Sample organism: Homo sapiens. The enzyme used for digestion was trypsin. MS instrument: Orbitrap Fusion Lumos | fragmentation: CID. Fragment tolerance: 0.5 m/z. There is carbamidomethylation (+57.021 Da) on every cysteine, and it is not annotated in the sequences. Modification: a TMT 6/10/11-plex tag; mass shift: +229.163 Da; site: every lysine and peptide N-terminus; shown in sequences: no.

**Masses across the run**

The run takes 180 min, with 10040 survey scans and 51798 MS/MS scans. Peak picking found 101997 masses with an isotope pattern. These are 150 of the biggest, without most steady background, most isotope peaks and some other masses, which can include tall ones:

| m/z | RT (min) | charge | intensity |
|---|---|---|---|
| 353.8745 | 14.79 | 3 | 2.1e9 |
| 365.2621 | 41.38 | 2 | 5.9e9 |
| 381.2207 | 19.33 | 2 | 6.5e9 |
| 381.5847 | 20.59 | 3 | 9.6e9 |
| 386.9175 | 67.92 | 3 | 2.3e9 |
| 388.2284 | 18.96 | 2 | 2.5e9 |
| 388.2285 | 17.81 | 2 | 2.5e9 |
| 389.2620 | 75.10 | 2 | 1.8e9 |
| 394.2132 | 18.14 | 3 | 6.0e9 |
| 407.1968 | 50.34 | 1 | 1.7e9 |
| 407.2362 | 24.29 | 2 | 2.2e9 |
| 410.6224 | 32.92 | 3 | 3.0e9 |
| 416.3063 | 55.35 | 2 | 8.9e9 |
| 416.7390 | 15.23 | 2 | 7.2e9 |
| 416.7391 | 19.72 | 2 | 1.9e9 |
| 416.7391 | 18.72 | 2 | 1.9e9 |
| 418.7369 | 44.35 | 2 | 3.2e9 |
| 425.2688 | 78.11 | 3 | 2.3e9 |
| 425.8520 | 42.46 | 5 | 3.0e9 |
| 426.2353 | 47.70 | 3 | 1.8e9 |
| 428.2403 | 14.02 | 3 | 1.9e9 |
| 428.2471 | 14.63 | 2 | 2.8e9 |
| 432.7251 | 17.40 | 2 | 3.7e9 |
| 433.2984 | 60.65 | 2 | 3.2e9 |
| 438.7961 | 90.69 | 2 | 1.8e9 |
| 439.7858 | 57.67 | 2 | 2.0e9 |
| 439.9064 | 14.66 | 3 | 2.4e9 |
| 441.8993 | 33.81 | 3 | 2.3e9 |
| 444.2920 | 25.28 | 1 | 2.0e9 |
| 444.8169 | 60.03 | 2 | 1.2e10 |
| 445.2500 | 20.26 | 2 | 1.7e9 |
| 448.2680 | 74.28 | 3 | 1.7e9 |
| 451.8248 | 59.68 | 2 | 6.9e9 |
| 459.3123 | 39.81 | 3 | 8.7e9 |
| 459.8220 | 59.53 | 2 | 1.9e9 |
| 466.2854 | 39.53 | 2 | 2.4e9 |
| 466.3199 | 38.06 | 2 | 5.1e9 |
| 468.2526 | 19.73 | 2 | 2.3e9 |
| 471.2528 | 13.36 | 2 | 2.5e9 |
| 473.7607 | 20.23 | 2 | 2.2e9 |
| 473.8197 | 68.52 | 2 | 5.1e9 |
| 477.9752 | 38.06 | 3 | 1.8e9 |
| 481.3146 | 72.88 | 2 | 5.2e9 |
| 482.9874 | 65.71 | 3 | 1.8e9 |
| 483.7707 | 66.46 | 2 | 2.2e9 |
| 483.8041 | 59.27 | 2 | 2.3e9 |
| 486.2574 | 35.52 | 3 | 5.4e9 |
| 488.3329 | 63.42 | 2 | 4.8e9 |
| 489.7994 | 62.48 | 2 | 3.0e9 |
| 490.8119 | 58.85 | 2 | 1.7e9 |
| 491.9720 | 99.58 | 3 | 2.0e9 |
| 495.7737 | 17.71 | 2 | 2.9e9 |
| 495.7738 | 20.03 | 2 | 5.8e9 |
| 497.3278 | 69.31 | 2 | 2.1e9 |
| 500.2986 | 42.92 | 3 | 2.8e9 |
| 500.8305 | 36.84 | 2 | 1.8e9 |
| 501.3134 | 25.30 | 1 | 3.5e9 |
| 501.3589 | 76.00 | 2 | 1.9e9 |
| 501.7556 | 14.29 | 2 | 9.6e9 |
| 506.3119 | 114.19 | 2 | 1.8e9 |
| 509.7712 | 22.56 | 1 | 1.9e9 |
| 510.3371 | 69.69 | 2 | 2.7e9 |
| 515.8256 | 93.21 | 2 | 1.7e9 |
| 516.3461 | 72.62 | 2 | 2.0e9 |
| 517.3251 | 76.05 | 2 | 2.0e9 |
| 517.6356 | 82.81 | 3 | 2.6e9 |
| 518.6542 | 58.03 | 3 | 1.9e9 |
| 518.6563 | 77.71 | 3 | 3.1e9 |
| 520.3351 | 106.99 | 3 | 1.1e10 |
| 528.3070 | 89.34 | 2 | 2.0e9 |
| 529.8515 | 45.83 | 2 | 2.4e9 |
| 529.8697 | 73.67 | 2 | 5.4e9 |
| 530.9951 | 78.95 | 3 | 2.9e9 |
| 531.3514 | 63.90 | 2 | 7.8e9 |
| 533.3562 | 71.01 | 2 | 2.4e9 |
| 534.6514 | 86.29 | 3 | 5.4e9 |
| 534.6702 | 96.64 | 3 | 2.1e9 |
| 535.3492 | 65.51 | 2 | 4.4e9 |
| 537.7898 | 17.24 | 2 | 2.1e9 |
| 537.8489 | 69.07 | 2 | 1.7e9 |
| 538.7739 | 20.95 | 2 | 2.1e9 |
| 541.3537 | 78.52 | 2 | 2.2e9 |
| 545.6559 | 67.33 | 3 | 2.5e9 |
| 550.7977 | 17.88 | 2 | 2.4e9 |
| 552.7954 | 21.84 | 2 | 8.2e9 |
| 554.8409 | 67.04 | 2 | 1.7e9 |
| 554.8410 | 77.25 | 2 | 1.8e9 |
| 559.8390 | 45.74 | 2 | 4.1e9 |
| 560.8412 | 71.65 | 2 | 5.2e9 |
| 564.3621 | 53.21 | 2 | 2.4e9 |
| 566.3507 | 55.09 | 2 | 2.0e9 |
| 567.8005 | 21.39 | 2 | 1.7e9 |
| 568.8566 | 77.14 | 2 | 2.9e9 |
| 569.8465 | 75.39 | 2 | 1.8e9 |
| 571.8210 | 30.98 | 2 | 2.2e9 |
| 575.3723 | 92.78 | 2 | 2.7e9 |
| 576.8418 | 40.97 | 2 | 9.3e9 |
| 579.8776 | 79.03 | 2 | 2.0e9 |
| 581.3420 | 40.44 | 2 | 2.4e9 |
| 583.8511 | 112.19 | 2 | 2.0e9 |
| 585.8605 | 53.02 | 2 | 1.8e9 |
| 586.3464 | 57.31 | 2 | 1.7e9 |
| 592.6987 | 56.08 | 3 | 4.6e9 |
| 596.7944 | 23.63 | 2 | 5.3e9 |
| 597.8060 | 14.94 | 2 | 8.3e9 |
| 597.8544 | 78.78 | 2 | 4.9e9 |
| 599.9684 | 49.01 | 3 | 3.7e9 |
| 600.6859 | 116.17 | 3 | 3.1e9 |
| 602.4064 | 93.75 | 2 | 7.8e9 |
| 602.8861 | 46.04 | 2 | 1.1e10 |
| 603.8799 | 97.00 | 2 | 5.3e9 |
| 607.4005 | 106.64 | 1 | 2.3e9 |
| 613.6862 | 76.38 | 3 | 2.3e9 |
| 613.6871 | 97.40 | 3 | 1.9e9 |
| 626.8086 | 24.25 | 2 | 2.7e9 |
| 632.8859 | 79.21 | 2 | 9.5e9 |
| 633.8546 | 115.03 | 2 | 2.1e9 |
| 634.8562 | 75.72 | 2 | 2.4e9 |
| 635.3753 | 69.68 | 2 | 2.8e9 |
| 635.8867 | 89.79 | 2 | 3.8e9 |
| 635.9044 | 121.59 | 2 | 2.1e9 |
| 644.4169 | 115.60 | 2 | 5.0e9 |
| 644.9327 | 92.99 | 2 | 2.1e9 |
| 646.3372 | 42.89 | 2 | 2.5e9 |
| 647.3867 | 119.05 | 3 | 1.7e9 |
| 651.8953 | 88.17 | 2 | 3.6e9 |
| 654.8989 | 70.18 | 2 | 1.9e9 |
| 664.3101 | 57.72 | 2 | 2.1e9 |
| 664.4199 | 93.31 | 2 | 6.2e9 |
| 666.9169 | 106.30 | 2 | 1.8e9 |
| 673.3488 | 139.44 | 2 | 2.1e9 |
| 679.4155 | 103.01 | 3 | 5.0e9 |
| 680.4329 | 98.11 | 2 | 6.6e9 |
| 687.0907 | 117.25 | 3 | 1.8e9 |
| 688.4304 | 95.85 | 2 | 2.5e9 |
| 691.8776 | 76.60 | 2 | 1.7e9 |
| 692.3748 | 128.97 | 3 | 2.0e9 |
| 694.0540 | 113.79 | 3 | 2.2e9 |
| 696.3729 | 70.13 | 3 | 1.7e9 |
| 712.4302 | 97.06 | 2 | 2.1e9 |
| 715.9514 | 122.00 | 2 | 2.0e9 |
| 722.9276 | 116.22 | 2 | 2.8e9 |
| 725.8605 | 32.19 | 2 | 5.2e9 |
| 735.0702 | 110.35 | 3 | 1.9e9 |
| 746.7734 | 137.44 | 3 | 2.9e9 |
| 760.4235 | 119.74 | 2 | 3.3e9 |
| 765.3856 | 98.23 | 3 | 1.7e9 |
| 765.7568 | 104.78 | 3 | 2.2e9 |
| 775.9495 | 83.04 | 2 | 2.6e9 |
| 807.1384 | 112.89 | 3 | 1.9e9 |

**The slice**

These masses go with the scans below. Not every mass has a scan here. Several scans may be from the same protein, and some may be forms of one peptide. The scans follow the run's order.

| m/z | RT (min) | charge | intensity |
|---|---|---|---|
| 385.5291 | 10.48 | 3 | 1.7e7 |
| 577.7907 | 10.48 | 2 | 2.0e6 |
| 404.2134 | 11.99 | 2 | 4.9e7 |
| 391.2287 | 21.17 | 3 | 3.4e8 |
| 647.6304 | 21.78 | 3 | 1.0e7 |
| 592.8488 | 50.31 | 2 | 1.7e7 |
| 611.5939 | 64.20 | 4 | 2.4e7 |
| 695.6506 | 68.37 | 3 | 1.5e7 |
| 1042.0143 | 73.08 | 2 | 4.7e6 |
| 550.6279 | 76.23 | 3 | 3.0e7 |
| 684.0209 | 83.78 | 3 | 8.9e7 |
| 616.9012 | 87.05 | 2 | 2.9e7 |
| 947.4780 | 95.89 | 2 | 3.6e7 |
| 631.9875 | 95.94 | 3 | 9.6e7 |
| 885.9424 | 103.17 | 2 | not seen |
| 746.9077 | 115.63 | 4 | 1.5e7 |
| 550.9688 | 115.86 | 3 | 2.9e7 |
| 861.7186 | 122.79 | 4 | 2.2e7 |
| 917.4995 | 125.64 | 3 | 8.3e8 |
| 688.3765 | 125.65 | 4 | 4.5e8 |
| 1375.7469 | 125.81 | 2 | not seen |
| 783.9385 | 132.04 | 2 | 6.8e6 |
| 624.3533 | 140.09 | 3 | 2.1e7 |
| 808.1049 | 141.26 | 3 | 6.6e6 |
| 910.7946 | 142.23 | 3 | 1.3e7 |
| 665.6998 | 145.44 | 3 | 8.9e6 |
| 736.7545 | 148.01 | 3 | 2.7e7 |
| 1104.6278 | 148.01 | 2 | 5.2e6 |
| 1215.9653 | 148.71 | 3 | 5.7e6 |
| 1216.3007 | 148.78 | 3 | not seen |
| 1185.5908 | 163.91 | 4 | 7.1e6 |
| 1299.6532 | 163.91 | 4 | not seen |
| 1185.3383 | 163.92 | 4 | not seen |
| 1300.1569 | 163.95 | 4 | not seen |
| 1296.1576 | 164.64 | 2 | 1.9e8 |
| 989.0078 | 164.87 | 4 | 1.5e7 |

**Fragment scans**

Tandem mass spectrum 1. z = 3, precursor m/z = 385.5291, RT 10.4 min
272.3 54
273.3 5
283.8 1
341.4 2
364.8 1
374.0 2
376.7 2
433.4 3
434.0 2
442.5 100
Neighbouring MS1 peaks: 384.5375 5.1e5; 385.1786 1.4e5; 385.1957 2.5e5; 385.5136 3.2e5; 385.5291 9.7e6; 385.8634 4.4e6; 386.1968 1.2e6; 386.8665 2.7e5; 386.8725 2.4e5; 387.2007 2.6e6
Peak annotations:
mz,ion
272.3,y2 +PR
341.4,b4++
442.5,b6++ +SD
433.4,b6-H2O++
Peptide call: HAQDSDPR, fairly confident

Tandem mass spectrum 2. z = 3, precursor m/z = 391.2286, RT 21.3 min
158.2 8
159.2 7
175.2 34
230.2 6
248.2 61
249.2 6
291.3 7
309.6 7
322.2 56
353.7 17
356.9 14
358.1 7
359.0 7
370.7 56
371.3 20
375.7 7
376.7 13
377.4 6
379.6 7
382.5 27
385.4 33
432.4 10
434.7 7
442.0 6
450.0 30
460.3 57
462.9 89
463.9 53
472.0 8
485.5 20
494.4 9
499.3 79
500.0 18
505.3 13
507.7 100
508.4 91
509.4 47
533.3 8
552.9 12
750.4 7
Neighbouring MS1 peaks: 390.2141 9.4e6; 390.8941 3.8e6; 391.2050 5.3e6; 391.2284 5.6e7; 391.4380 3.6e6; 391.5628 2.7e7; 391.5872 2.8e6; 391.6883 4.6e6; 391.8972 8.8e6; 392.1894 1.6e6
Peak annotations:
mz,ion
175.2,y1 +R
230.2,y4++ +GAR
370.7,y7++ +IPA
432.4,b2 +SD
499.3,b8++
158.2,y1-NH3
376.7,b6-H2O++
385.4,prec-H2O+++
Peptide call: SDIPAGARR, doubtful

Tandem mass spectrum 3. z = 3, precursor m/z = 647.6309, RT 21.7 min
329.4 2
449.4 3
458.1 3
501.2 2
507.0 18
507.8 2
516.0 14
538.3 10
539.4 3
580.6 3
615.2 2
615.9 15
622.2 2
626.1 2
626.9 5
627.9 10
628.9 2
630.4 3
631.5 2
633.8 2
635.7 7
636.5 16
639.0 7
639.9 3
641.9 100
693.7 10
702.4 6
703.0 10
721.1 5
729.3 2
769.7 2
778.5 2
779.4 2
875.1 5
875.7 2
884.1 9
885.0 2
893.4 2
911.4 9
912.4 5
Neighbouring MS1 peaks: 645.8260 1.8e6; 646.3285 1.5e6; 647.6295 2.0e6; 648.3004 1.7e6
Peak annotations:
mz,ion
538.3,y4
911.4,y7 +EED
721.1,y11++
778.5,y12++ +D
516.0,b6++
702.4,b9++ +EED
884.1,b12++ +AYE
633.8,y10-H2O++
507.0,b6-H2O++
693.7,b9-H2O++ or b9-NH3++
641.9,prec-H2O+++
539.4,y4 isotope
912.4,y7 isotope
Peptide call: RDREEDEEDAYER, confident

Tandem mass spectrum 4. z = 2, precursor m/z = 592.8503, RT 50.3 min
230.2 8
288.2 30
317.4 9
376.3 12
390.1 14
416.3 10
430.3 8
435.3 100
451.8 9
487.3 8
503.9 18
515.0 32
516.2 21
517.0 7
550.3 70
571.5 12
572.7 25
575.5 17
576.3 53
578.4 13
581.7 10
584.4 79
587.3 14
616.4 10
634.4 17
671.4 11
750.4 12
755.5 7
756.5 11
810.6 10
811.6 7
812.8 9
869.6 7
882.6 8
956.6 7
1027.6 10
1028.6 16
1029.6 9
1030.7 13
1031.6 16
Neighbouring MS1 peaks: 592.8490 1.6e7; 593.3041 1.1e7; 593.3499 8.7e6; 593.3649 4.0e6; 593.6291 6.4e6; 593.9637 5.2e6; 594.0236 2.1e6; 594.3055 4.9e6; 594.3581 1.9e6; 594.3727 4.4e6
Peak annotations: none made
Peptide call: none found

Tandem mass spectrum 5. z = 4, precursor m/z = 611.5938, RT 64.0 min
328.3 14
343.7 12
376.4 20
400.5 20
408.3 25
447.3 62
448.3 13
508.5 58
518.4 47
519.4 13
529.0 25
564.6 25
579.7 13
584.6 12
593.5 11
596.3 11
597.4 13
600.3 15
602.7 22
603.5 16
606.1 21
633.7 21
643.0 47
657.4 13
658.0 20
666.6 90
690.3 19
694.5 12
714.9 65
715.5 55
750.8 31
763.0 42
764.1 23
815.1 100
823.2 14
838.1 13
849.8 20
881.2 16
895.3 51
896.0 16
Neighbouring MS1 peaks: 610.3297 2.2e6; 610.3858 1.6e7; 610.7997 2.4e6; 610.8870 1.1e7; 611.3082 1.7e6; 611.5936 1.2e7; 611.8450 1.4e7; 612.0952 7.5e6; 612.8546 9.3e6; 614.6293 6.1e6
Peak annotations:
mz,ion
376.4,y1 +K
447.3,y2 +A
518.4,y3 +A
328.3,y4++ +H
408.3,y5++ +C
508.5,y7++ +AE
694.5,y11++
823.2,y14++ +TGV
343.7,b2++ +KV
400.5,b3++ +L
529.0,b6++ +TGV
564.6,b7++ +A
657.4,b9++ +GE
714.9,b10++ +D
750.8,b11++ +A
815.1,b12++ +E
895.3,b13++ +C
643.0,b14+++ +H
666.6,b15+++ +A
690.3,b16+++ +A
448.3,y2 isotope
519.4,y3 isotope
Peptide call: KVLTGVAGEDAECHAAK, confident

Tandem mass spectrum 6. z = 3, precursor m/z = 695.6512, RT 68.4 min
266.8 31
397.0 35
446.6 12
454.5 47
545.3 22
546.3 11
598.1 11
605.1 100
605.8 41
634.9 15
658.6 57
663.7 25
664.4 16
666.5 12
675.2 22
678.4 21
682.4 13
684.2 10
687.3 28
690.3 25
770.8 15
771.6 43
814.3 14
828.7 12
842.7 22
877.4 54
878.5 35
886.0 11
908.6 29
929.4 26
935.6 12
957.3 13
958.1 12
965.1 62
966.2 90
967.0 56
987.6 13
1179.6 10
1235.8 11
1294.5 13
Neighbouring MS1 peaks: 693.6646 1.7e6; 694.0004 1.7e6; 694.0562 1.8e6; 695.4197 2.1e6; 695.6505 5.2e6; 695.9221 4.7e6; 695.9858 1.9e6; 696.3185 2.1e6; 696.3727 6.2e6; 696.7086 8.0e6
Peak annotations:
mz,ion
266.8,y2++ +KR
397.0,y4++ +ME
454.5,y5++ +D
605.1,y7++ +WD
770.8,y10++ +CGD
828.7,y11++ +D
545.3,b3 +AED
877.4,b6 +CGD
687.3,b4-H2O
878.5,b6 isotope
Peptide call: AEDCGDWDDMEKR, fairly confident

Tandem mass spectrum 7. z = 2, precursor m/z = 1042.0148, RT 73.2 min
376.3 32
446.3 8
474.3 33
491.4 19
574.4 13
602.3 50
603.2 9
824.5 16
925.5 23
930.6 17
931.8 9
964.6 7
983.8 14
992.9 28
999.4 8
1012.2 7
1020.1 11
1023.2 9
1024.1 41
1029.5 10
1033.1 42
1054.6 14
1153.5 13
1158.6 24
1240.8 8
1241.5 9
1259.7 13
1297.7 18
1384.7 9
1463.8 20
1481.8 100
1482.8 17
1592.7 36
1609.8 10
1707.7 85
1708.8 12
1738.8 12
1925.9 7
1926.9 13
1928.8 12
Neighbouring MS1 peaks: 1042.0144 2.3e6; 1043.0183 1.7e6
Peak annotations:
mz,ion
376.3,y1 +K
491.4,y2 +D
824.5,y5 +GFE
925.5,y6 +T
1054.6,y7 +E
1153.5,y8 +V
1240.8,y9 +S
1297.7,y10 +G
1384.7,y11 +S
1481.8,y12 +P
1609.8,y13 +Q
1738.8,y14 +E
474.3,b2 +DE
602.3,b3 +Q
930.6,b7
1029.5,b8 +V
1158.6,b9 +E
1259.7,b10 +T
1463.8,b12 +GF
1592.7,b13 +E
1707.7,b14 +D
446.3,a2
574.4,a3
1033.1,prec-H2O++
603.2,b3 isotope
931.8,b7 isotope
1482.8,y12 isotope
1708.8,b14 isotope
Peptide call: DEQPSGSVETGFEDK, confident

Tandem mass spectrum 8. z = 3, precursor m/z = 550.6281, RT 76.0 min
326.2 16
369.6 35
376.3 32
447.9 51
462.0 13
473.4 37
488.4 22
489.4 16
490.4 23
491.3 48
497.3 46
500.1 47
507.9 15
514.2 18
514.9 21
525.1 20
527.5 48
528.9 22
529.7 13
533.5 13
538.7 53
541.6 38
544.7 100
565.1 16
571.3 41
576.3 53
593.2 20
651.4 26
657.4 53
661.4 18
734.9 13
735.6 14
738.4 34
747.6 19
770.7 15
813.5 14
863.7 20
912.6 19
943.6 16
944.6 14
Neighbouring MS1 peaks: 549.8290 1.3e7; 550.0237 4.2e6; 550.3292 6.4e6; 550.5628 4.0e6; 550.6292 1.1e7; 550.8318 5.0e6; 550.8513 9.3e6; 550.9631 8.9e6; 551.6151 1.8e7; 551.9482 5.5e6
Peak annotations:
mz,ion
376.3,y1 +K
491.3,y2 +D
651.4,y3 +C
326.2,y3++
738.4,y4 +S
497.3,y7++ +PSA
657.4,b3 +WIQ
912.6,b6 +PSA
500.1,b7++ +S
488.4,y7-H2O++
447.9,b6-H2O++
571.3,b8-H2O++
544.7,prec-H2O+++
Peptide call: WIQPSASCDK, confident

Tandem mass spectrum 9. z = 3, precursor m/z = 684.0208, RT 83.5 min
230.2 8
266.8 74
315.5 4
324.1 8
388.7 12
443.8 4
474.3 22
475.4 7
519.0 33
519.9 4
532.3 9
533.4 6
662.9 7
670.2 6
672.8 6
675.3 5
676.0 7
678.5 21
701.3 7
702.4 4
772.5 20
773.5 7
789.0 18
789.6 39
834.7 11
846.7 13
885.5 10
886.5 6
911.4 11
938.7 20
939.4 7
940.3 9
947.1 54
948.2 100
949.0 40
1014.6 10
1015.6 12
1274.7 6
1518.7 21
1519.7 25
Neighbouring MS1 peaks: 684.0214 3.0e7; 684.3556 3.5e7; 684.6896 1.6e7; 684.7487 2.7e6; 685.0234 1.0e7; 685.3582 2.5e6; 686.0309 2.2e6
Peak annotations:
mz,ion
532.3,y2 +KR
266.8,y2++
324.1,y3++ +D
388.7,y4++ +E
519.0,y6++ +ME
675.3,y9++ +AIE
789.0,y11++ +IN
846.7,y12++ +D
474.3,b2 +ED
701.3,b4 +IN
772.5,b5 +A
885.5,b6 +I
1014.6,b7 +E
1274.7,b9 +ME
1518.7,b11 +ED
938.7,b12++ +K
475.4,b2 isotope
773.5,b5 isotope
886.5,b6 isotope
1519.7,b11 isotope
Peptide call: EDINAIEMEEDKR, confident

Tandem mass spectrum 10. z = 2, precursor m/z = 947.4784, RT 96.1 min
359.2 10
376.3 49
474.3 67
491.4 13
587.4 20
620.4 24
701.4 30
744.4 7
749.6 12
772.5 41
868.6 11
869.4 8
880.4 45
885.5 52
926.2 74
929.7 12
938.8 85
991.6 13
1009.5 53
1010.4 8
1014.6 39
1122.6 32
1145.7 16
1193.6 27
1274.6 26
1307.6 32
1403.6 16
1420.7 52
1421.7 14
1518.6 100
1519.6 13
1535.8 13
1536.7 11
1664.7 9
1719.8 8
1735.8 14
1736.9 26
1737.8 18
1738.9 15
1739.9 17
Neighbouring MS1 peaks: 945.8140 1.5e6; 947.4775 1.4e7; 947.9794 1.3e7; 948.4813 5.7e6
Compared with scan 9, this peptide measures about 156.10 Da lighter. Recurring here: that scan's b2, b4, b5, b6, b7, b9 and b11. Shifted by that mass: scan 9's y2 to 376.3 (y1 here).
Peak annotations:
mz,ion
376.3,y1 +K
491.4,y2 +D
620.4,y3 +E
749.6,y4 +E
880.4,y5 +M
1009.5,y6 +E
1122.6,y7 +I
1193.6,y8 +A
1307.6,y9 +N
1420.7,y10 +I
1535.8,y11 +D
359.2,b1 +E
474.3,b2 +D
587.4,b3 +I
701.4,b4 +N
772.5,b5 +A
885.5,b6 +I
1014.6,b7 +E
1145.7,b8 +M
1274.6,b9 +E
1403.6,b10 +E
1518.6,b11 +D
991.6,y6-H2O
868.6,b6-NH3
744.4,a5
938.8,prec-H2O++
1010.4,y6 isotope
1421.7,y10 isotope
1519.6,b11 isotope
1536.7,y11 isotope
Peptide call: EDINAIEMEEDK, confident

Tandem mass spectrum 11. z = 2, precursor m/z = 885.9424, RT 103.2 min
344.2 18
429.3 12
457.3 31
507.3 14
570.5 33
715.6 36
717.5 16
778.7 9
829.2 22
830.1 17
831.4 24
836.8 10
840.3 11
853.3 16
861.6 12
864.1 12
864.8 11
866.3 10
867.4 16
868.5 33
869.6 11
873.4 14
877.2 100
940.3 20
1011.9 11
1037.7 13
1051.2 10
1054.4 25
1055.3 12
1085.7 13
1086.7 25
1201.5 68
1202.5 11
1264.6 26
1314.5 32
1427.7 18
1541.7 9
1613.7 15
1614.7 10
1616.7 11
Peak annotations:
mz,ion
507.3,y4
853.3,y7 +CGE
940.3,y8 +S
1054.4,y9 +N
1201.5,y10 +F
1314.5,y11 +I
1427.7,y12 +L
344.2,b1 +N
457.3,b2 +L
570.5,b3 +I
717.5,b4 +F
831.4,b5 +N
1264.6,b9
429.3,a2
877.2,prec-H2O++
1055.3,y9 isotope
1202.5,y10 isotope
Peptide call: NLIFNSCGEQGFR, confident

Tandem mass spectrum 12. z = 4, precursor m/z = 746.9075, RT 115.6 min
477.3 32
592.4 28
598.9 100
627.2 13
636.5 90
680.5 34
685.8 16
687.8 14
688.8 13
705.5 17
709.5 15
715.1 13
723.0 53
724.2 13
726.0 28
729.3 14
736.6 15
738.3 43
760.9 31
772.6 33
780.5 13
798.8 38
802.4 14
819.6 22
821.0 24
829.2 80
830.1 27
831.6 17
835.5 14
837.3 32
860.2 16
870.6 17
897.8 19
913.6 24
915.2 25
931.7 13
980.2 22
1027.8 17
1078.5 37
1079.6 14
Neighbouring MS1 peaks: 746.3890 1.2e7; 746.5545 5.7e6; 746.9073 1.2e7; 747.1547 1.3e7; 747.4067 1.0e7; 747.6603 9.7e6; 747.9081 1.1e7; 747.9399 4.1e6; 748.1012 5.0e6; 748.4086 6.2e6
Peak annotations:
mz,ion
477.3,y2 +TK
592.4,y3 +D
705.5,y4 +L
819.6,y5 +N
1078.5,y7 +MQ
1027.8,y16++
931.7,b4
772.6,b10++
829.2,b11++ +L
897.8,b12++ +H
598.9,b12+++
636.5,b13+++ +L
680.5,b14+++ +M
723.0,b15+++ +Q
760.9,b16+++ +N
798.8,b17+++ +L
913.6,b4-H2O
1079.6,y7 isotope
Peptide call: KESQPEMSPALHLMQNLDTK, confident

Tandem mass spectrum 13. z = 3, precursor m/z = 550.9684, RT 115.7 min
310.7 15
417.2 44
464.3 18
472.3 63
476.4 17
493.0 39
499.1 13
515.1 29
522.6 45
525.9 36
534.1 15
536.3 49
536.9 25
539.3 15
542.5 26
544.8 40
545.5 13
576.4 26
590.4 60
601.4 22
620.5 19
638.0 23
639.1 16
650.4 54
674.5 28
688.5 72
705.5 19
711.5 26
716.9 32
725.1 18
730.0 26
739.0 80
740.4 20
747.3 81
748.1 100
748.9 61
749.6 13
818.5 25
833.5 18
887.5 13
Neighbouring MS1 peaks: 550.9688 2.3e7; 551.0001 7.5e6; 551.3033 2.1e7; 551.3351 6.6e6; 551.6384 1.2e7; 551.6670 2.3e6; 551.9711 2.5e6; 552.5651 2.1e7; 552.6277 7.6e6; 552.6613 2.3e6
Peak annotations:
mz,ion
472.3,y4
601.4,y5 +E
638.0,y10++
464.3,b2 +FS
650.4,b3 +W
747.3,b4 +P
525.9,b6++ +FR
590.4,b7++ +E
688.5,b9++ +PV
739.0,b10++ +T
730.0,b10-H2O++
Peptide call: FSWPFREPVTR, confident

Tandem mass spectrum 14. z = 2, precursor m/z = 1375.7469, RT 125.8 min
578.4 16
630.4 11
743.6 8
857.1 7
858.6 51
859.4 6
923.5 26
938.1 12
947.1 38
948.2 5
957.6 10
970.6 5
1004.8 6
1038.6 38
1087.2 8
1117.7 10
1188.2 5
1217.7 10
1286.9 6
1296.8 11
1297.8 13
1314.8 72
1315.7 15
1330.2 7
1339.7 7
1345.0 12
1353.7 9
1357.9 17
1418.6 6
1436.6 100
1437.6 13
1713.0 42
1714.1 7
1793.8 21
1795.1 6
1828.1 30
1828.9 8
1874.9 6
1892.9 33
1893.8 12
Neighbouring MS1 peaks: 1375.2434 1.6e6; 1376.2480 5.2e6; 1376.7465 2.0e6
Peak annotations:
mz,ion
578.4,y3 +MAK
923.5,y6 +ETD
1038.6,y7 +D
1339.7,y9 +WD
1436.6,y10 +P
1793.8,y11 +K
1892.9,y12 +V
947.1,y12++
1004.8,y13++ +D
1117.7,y15++ +LL
1217.7,y17++ +SI
630.4,b4
743.6,b5 +L
858.6,b6 +D
957.6,b7 +V
1314.8,b8 +K
1713.0,b11 +PWD
857.1,b11++
1828.1,b12 +D
1087.2,b15++ +ETD
1188.2,b17++ +MA
1418.6,y10-H2O
1874.9,y12-H2O
938.1,y12-H2O++
1296.8,b8-H2O
1297.8,b8-NH3
1286.9,a8
859.4,b6 isotope
1315.7,b8 isotope
1437.6,y10 isotope
1714.1,b11 isotope
1828.9,b12 isotope
1893.8,y12 isotope
Peptide call: SSILLDVKPWDDETDMAK, confident

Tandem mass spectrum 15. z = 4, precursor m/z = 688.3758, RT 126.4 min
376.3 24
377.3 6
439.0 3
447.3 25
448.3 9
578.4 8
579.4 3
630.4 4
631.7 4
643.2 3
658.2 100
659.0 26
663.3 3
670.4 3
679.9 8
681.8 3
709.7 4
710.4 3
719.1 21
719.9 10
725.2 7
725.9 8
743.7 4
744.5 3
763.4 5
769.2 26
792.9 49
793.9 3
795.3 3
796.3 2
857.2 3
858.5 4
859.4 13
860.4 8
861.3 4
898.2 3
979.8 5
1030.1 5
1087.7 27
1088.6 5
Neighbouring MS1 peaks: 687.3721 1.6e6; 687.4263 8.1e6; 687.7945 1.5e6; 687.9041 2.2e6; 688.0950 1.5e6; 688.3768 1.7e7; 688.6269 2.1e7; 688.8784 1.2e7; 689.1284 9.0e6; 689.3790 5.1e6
Same neutral mass as scan 14, in a different charge state. Recurring here: scan 14's b4, b6, b11++ and y3.
Peak annotations:
mz,ion
376.3,y1 +K
447.3,y2 +A
578.4,y3 +M
719.1,y10++
630.4,b4
858.5,b6 +LD
658.2,b8++ +VK
857.2,b11++ +PWD
377.3,y1 isotope
448.3,y2 isotope
579.4,y3 isotope
Peptide call: SSILLDVKPWDDETDMAK, confident

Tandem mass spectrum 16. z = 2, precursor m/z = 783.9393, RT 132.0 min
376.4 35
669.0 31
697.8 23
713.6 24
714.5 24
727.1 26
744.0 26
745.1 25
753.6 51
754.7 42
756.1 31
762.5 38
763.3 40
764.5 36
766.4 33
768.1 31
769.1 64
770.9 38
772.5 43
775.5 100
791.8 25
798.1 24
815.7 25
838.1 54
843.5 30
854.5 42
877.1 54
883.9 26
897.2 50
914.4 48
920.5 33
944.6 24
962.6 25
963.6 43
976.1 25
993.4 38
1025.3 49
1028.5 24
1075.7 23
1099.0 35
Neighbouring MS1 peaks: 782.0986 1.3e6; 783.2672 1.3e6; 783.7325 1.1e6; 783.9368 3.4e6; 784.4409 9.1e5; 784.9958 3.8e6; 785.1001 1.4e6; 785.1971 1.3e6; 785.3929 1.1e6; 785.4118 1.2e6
Peak annotations:
mz,ion
714.5,y6
962.6,y8 +FT
1075.7,y9 +L
944.6,y8-H2O
Peptide call: DFLFTPTEVLR, leaning

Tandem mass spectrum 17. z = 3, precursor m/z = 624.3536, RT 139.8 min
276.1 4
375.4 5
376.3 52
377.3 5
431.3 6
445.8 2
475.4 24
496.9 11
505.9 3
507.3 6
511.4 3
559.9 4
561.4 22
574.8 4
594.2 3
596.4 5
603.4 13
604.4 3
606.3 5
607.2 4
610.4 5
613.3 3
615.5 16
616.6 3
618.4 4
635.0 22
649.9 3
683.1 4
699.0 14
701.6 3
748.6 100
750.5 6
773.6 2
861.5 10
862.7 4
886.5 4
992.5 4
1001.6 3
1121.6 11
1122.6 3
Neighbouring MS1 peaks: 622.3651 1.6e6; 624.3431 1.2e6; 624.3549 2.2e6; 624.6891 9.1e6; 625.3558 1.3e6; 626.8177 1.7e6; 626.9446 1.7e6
Peak annotations:
mz,ion
376.3,y1 +K
475.4,y2 +V
603.4,y3 +Q
750.5,y4 +F
505.9,y6++ +ME
861.5,b6
992.5,b7 +M
1121.6,b8 +E
561.4,b8++
635.0,b9++ +F
699.0,b10++ +Q
748.6,b11++ +V
496.9,b7++ or y6-H2O++
377.3,y1 isotope
604.4,y3 isotope
862.7,b6 isotope
1122.6,b8 isotope
Peptide call: ISGNFLMEFQVK, confident

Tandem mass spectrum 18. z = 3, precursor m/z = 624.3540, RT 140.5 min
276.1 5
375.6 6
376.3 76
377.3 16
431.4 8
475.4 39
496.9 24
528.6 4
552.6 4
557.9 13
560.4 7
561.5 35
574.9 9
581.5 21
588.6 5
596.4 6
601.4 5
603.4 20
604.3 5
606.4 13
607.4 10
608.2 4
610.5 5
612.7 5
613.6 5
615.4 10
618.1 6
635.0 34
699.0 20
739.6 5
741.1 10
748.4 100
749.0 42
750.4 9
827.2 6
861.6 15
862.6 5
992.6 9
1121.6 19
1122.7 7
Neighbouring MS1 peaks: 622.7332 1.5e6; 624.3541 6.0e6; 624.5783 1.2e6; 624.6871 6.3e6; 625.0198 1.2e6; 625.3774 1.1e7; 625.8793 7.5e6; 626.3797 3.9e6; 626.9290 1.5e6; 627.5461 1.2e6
Same precursor as scan 17. Recurring here: scan 17's b8, b8++, b9++, b10++, y1, y2, y3 and y4.
Peak annotations:
mz,ion
376.3,y1 +K
475.4,y2 +V
603.4,y3 +Q
750.4,y4 +F
601.4,b4
861.6,b6 +FL
992.6,b7 +M
1121.6,b8 +E
561.5,b8++
635.0,b9++ +F
699.0,b10++ +Q
739.6,b11-H2O++
496.9,b7++ or y6-H2O++
748.4,b5 or b11++
377.3,y1 isotope
604.3,y3 isotope
862.6,b6 isotope
1122.7,b8 isotope
Peptide call: ISGNFLMEFQVK, confident

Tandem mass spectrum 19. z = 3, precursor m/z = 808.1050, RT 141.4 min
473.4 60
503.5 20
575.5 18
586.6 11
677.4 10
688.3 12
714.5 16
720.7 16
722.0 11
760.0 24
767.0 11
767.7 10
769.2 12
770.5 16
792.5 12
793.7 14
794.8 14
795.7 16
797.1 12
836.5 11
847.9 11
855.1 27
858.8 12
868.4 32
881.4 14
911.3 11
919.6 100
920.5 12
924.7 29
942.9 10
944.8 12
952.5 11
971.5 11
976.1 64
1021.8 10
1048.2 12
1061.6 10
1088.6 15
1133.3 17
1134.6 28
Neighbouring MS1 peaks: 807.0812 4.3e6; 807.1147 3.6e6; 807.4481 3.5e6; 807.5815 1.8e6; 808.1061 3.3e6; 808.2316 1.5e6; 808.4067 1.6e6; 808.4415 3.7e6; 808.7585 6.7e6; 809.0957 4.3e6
Peak annotations: none made
Peptide call: unknown

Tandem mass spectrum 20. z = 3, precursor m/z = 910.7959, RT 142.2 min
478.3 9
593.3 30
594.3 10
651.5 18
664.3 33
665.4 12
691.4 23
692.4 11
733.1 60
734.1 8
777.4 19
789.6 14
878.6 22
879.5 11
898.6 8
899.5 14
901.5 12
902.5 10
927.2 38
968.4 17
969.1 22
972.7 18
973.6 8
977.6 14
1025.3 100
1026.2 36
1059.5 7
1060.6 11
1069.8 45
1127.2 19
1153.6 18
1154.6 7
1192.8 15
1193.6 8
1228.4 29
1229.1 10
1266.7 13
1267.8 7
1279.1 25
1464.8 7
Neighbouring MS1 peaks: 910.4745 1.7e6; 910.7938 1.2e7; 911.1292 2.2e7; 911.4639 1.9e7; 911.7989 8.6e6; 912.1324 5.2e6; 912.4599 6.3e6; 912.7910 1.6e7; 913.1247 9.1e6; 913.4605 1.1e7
Peak annotations:
mz,ion
478.3,y4
593.3,y5 +D
664.3,y6 +A
777.4,y7 +L
878.6,y8 +T
1153.6,y10 +QF
1266.7,y11 +L
691.4,b4
901.5,b6 +PL
972.7,b7 +A
1059.5,b8 +S
651.5,b10++ +NQ
1464.8,b11 +Y
733.1,b11++
789.6,b12++ +L
927.2,b14++ +QF
977.6,b15++ +T
1069.8,b17++ +LA
1127.2,b18++ +D
1192.8,b19++ +M
1228.4,b20++ +A
1279.1,b21++ +T
1025.3,b16-H2O++
1060.6,b17-H2O++
594.3,y5 isotope
665.4,y6 isotope
692.4,b4 isotope
879.5,y8 isotope
973.6,b7 isotope
1154.6,y10 isotope
1267.8,y11 isotope
Peptide call: QFGEPLASNQYLQFTLADMATR, confident

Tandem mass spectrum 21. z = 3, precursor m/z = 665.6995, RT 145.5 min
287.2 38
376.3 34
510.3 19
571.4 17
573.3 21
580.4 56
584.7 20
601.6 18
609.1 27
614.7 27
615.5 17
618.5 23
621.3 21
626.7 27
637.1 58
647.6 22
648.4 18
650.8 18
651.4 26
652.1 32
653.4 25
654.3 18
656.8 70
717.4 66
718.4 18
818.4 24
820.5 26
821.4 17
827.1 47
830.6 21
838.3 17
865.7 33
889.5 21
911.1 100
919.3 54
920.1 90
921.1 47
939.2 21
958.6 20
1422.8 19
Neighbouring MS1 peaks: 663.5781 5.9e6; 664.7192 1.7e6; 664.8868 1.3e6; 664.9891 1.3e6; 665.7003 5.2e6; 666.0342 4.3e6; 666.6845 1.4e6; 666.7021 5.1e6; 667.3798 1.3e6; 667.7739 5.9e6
Peak annotations:
mz,ion
573.3,y4
287.2,y4++
827.1,y14++
618.5,b4
717.4,b5 +V
830.6,b6 +L
958.6,b7 +Q
1422.8,b11
911.1,b14++ +ELR
889.5,y7-NH3
718.4,b5 isotope
Peptide call: LTSSVLQMAFDELRR, confident

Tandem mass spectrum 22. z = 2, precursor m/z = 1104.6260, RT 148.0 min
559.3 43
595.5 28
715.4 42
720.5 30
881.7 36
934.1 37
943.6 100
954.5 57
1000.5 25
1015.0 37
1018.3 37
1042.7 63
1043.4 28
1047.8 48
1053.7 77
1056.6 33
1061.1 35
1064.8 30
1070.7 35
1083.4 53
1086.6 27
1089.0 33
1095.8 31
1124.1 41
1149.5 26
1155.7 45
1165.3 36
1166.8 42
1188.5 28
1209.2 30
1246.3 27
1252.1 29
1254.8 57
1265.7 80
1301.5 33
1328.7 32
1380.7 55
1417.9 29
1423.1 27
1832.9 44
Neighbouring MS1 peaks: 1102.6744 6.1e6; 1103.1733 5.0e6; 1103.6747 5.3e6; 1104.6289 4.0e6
Peak annotations:
mz,ion
720.5,y5
954.5,y7 +YA
1053.7,y8 +V
1166.8,y9 +I
1265.7,y10 +V
1380.7,y11 +D
559.3,b3 +VTE
715.4,b5 +GV
943.6,b7 +LD
1042.7,b8 +V
1155.7,b9 +I
1254.8,b10 +V
1417.9,b11 +Y
1832.9,b16
1095.8,prec-H2O++
Peptide call: VTEGVLDVIVYASAADK, confident

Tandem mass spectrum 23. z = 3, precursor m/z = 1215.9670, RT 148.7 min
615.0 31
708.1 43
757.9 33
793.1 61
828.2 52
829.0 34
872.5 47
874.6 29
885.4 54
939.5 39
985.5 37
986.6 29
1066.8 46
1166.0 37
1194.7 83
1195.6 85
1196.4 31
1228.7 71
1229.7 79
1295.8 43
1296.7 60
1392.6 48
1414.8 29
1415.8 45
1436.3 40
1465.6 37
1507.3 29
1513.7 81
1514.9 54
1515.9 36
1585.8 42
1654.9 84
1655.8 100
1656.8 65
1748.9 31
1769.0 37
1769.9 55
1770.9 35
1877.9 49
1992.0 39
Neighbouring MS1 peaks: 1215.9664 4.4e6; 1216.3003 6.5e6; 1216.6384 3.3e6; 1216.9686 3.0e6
Peak annotations:
mz,ion
1194.7,y8
1295.8,y9 +T
1654.9,y12 +PDF
828.2,y12++
1769.0,y13 +N
1066.8,y16++ +AYE
872.5,b6
985.5,b7 +L
1228.7,b10 +SGV
1414.8,b11 +W
1513.7,b12 +V
874.6,b14++ +AY
939.5,b15++ +E
986.6,b7 isotope
1514.9,b12 isotope
1655.8,y12 isotope
Peptide call: TQSINVLSGVWVAYENPDFTGEQYILDK at M+1, leaning

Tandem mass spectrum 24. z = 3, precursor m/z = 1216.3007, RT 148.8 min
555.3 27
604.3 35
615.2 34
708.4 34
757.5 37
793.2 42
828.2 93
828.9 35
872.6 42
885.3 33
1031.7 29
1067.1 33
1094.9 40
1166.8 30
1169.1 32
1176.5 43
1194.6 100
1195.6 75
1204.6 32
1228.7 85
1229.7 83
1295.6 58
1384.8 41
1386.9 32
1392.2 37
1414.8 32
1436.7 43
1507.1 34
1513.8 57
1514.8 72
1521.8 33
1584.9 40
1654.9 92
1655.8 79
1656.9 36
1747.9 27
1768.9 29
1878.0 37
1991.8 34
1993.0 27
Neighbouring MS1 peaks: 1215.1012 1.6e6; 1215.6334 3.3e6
Peak annotations:
mz,ion
604.3,y3 +LDK
1194.6,y8
1295.6,y9 +T
1654.9,y12 +PDF
1768.9,y13 +N
1436.7,y23++
872.6,b6
1228.7,b10
1414.8,b11 +W
1513.8,b12 +V
1584.9,b13 +A
1747.9,b14 +Y
1166.8,b19-H2O++
1195.6,y8 isotope
1229.7,b10 isotope
1655.8,y12 isotope
Peptide call: TQSINVLSGVWVAYENPDFTGEQYILDK at M+2, leaning; TQSINVLSGVWVAYEN(+0.98)PDFTGEQYILDK at M+1, doubtful
The extra dalton could be deamidation or an isotope peak.

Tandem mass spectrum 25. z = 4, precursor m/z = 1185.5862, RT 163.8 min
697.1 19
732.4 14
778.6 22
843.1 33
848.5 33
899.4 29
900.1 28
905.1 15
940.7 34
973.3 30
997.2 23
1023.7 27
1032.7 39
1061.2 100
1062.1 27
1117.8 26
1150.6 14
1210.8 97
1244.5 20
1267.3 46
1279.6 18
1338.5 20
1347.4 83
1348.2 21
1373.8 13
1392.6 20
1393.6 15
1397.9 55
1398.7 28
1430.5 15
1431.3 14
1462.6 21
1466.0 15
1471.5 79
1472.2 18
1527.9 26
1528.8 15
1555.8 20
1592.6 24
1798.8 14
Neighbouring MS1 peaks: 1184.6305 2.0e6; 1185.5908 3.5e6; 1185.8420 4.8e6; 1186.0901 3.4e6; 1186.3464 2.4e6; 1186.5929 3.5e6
Peak annotations:
mz,ion
732.4,y6
1244.5,y11
905.1,y16++
940.7,y17++ +A
997.2,y18++ +I
1061.2,y20++ +GA
1117.8,y21++ +L
1210.8,y23++ +GE
1267.3,y24++ +L
1347.4,y25++ +C
1397.9,y26++ +T
1471.5,y27++ +F
1527.9,y28++ +I
1592.6,y29++ +E
848.5,b5
1150.6,b8 +SNT
1279.6,b9 +E
1392.6,b10 +L
697.1,b10++
1555.8,b11 +Y
778.6,b11++
843.1,b12++ +E
899.4,b13++ +I
973.3,b14++ +F
1430.5,b23++
1466.0,b24++ +A
1023.7,b15++ or y19-H2O++
1032.7,y19++ or b7-NH3
1338.5,b21++ or y25-H2O++
1373.8,b22++ or y12
1393.6,b10 isotope
Peptide call: DLYQVSNTELYEIFTCLGELGAIAQVHAENGDIIAQEQTR at M+1, doubtful; DLYQVSNTELYEIFTCLGELGAIAQVHAEN(+0.98)GDIIAQEQTR, doubtful; DLYQVSNTELYEIFTCLGELGAIAQ(+0.98)VHAENGDIIAQEQTR, doubtful; DLYQVSN(+0.98)TELYEIFTCLGELGAIAQVHAENGDIIAQEQTR, doubtful

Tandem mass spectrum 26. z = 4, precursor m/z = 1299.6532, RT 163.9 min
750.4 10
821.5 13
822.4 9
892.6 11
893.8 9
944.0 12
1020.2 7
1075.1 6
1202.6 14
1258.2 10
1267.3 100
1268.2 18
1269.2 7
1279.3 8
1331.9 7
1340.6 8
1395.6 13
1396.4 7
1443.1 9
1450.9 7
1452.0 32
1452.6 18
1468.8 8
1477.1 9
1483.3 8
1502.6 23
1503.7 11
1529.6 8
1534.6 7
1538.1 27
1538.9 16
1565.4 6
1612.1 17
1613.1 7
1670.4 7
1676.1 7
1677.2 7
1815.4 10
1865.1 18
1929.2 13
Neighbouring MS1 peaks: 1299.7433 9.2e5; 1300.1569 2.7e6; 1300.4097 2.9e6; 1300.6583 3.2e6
Peak annotations:
mz,ion
750.4,y4
821.5,y5 +A
892.6,y6 +A
1340.6,y10
1468.8,y11 +Q
944.0,b12++
1202.6,b17++
1395.6,b20++ +EEQ
1452.0,b21++ +I
1502.6,b22++ +T
1676.1,b25++ +AFE
1815.4,b27++ +DY
1450.9,y11-H2O
1538.1,b23++ or y36+++
Peptide call: LQIQCVVEDDKVGTDMLEEQITAFEDYVQSM(+15.99)DVAAFNKI, fairly confident

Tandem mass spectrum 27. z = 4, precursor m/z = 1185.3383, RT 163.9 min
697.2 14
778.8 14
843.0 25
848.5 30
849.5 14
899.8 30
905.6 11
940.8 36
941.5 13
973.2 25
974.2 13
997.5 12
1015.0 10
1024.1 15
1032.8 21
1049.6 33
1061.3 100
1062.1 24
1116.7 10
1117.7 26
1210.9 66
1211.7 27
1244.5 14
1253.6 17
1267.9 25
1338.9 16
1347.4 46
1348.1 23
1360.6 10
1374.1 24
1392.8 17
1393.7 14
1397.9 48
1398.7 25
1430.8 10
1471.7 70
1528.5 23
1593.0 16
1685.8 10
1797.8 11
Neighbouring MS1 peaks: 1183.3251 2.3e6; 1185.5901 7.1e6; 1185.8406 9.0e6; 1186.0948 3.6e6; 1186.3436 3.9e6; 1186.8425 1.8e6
Peak annotations:
mz,ion
1244.5,y11
940.8,y17++
1032.8,y19++ +AI
1061.3,y20++ +G
1117.7,y21++ +L
1210.9,y23++ +GE
1347.4,y25++ +CL
1397.9,y26++ +T
1471.7,y27++ +F
848.5,b5
1049.6,b7 +SN
1392.8,b10 +TEL
843.0,b12++ +YE
1797.8,b13 +I
973.2,b14++ +F
1374.1,b22++
941.5,y8-NH3
849.5,b5 isotope
1393.7,b10 isotope
Peptide call: DLYQVSNTELYEIFTCLGELGAIAQVHAENGDIIAQEQTR, fairly confident

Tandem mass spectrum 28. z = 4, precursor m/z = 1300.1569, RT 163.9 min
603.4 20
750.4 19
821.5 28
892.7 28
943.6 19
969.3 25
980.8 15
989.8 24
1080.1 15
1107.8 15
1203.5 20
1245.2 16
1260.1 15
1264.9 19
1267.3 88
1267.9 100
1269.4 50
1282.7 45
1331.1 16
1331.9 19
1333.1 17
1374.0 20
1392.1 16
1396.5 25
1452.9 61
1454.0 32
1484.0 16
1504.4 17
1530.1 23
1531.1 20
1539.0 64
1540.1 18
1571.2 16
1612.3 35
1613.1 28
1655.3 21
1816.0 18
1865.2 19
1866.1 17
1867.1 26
Peak annotations:
mz,ion
603.4,y3 +NKI
750.4,y4 +F
821.5,y5 +A
892.7,y6 +A
1452.9,y11
1260.1,y20++
1080.1,b15++
943.6,b12++ or a6
1454.0,y11 isotope
Peptide call: LQIQCVVEDDKVGTDM(+15.99)LEEQITAFEDYVQSMDVAAFNKI at M+2, doubtful; LQIQCVVEDDKVGTDMLEEQITAFEDYVQSM(+15.99)DVAAFNKI at M+2, doubtful
The site of the modification is ambiguous.

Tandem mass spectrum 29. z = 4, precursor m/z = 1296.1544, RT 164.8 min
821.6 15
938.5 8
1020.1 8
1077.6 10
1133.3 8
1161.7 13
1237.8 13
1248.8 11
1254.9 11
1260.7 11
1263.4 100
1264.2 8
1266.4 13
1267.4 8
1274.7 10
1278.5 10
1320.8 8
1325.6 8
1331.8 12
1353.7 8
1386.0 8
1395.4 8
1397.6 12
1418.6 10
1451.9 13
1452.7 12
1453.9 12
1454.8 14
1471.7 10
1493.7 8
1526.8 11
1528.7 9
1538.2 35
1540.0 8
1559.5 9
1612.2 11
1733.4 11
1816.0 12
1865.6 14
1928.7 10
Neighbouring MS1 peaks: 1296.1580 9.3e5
Peak annotations:
mz,ion
1325.6,y10
1453.9,y11 +Q
1260.7,y20++
1395.4,b20++
1451.9,b21++ +I
1538.2,b23++ +TA
1733.4,b26++ +FED
1928.7,b29++ +YVQ
1386.0,b20-H2O++
1528.7,b23-H2O++
1454.8,y11 isotope
Peptide call: LQIQCVVEDDKVGTDMLEEQITAFEDYVQSMDVAAFN(+0.98)KI at M+1, doubtful; LQIQCVVEDDKVGTDMLEEQITAFEDYVQSMDVAAFNKI at M+2, doubtful; LQ(+0.98)IQCVVEDDKVGTDMLEEQITAFEDYVQSMDVAAFNKI at M+1, doubtful; LQIQ(+0.98)CVVEDDKVGTDMLEEQITAFEDYVQSMDVAAFNKI at M+1, doubtful
The extra dalton could be deamidation or an isotope peak.

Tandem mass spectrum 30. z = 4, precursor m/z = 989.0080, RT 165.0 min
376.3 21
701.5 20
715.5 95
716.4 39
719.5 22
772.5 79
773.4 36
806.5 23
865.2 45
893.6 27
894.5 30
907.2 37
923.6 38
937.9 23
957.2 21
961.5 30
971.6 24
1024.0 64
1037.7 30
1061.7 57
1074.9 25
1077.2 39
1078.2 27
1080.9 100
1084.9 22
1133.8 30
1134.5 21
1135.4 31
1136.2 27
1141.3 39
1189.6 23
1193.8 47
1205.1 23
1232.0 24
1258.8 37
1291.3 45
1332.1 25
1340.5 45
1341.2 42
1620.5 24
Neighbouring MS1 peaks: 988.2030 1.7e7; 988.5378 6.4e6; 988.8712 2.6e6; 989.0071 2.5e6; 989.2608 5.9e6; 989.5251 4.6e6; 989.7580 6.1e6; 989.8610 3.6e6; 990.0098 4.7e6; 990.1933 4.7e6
Peak annotations:
mz,ion
376.3,y1 +K
715.5,y4 +PEL
772.5,y5 +G
1135.4,y18++
1077.2,b16++
1133.8,b17++ +L
1340.5,b21++
961.5,b6-H2O
716.4,y4 isotope
773.4,y5 isotope
Peptide call: ELYGTWEMLCGNEVQILSNLVMEELGPELK, tentative

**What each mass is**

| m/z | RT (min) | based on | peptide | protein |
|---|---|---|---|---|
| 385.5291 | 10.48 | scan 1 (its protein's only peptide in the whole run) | HAQDSDPR | CDCA3 (rests on one peptide) |
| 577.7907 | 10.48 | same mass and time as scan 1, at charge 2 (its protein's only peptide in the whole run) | HAQDSDPR | CDCA3 (rests on one peptide) |
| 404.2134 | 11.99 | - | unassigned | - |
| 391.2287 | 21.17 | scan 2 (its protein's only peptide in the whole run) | SDIPAGARR (only a guess) | ZNF619, if the peptide is right (rests on one peptide) |
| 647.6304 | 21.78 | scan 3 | RDREEDEEDAYER | RBM25 |
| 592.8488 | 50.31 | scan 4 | unassigned | - |
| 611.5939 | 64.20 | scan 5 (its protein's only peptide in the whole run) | KVLTGVAGEDAECHAAK | IPO7 (rests on one peptide) |
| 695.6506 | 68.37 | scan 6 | AEDCGDWDDMEKR | CRYBG1 |
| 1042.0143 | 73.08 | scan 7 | DEQPSGSVETGFEDK | MTPAP |
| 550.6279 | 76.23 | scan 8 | WIQPSASCDK | LEMD3 |
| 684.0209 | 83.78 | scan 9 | EDINAIEMEEDKR | RBM25 |
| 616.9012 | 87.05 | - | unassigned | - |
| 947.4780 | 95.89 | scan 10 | EDINAIEMEEDK | RBM25 |
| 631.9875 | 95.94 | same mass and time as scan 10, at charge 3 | EDINAIEMEEDK | RBM25 |
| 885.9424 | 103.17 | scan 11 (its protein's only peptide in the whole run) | NLIFNSCGEQGFR | FBXO17 (rests on one peptide) |
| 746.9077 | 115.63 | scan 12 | KESQPEMSPALHLMQNLDTK | CRYBG1 |
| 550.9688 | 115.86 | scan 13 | FSWPFREPVTR | BAZ1B |
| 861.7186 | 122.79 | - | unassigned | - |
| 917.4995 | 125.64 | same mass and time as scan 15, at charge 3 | SSILLDVKPWDDETDMAK | EEF1B2 |
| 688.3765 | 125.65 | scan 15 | SSILLDVKPWDDETDMAK | EEF1B2 |
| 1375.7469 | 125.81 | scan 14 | SSILLDVKPWDDETDMAK | EEF1B2 |
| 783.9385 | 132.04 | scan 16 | DFLFTPTEVLR (uncertain) | DHX34, if the peptide is right |
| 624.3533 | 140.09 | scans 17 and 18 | ISGNFLMEFQVK | MTPAP |
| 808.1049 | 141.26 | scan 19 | unassigned | - |
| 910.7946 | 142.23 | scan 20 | QFGEPLASNQYLQFTLADMATR | ACAD8 |
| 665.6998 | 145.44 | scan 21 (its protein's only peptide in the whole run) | LTSSVLQMAFDELRR | AKAP11 (rests on one peptide) |
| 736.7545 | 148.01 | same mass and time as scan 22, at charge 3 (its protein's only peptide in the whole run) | VTEGVLDVIVYASAADK | RBM47 (rests on one peptide) |
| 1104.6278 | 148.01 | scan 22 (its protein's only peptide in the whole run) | VTEGVLDVIVYASAADK | RBM47 (rests on one peptide) |
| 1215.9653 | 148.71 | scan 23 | TQSINVLSGVWVAYENPDFTGEQYILDK at M+1 (uncertain) | CRYBG1, if the peptide is right |
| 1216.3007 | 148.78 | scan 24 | TQSINVLSGVWVAYENPDFTGEQYILDK at M+2 (uncertain) | CRYBG1 |
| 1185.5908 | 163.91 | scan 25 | DLYQVSNTELYEIFTCLGELGAIAQVHAENGDIIAQEQTR at M+1 (only a guess) | DPYSL3 (or a close relative), if the peptide is right |
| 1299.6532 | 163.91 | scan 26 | LQIQCVVEDDKVGTDMLEEQITAFEDYVQSM(+15.99)DVAAFNKI | EEF1B2 |
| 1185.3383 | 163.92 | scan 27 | DLYQVSNTELYEIFTCLGELGAIAQVHAENGDIIAQEQTR | DPYSL3 (or a close relative) |
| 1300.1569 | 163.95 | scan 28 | LQIQCVVEDDKVGTDM(+15.99)LEEQITAFEDYVQSMDVAAFNKI at M+2 (only a guess) | EEF1B2, if the peptide is right |
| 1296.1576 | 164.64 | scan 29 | LQIQCVVEDDKVGTDMLEEQITAFEDYVQSMDVAAFN(+0.98)KI at M+1 (only a guess) | EEF1B2, if the peptide is right |
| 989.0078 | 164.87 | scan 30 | ELYGTWEMLCGNEVQILSNLVMEELGPELK (uncertain) | NIBAN2, if the peptide is right |

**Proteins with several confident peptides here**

- Scans 3, 9 and 10: 3 peptides of RNA-binding protein 25 (RBM25, P49756). These scans cover residues 262-274 and 431-443 of its 843 residues.
- Scans 6, 12 and 24: 3 peptides of Beta/gamma crystallin domain-containing protein 1 (CRYBG1, Q9Y4K1). These scans cover residues 400-412, 1165-1184 and 1762-1789 of its 2131 residues. Scan 23 may belong here too.
- Scans 7, 17 and 18: 2 peptides of Poly(A) RNA polymerase, mitochondrial (MTPAP, Q9NVV4). These scans cover residues 43-57 and 261-272 of its 582 residues.
- Scans 14, 15 and 26: 2 peptides of Elongation factor 1-beta (EEF1B2, P24534). These scans cover residues 140-157 and 187-225 of its 225 residues. Scans 28 and 29 may belong here too.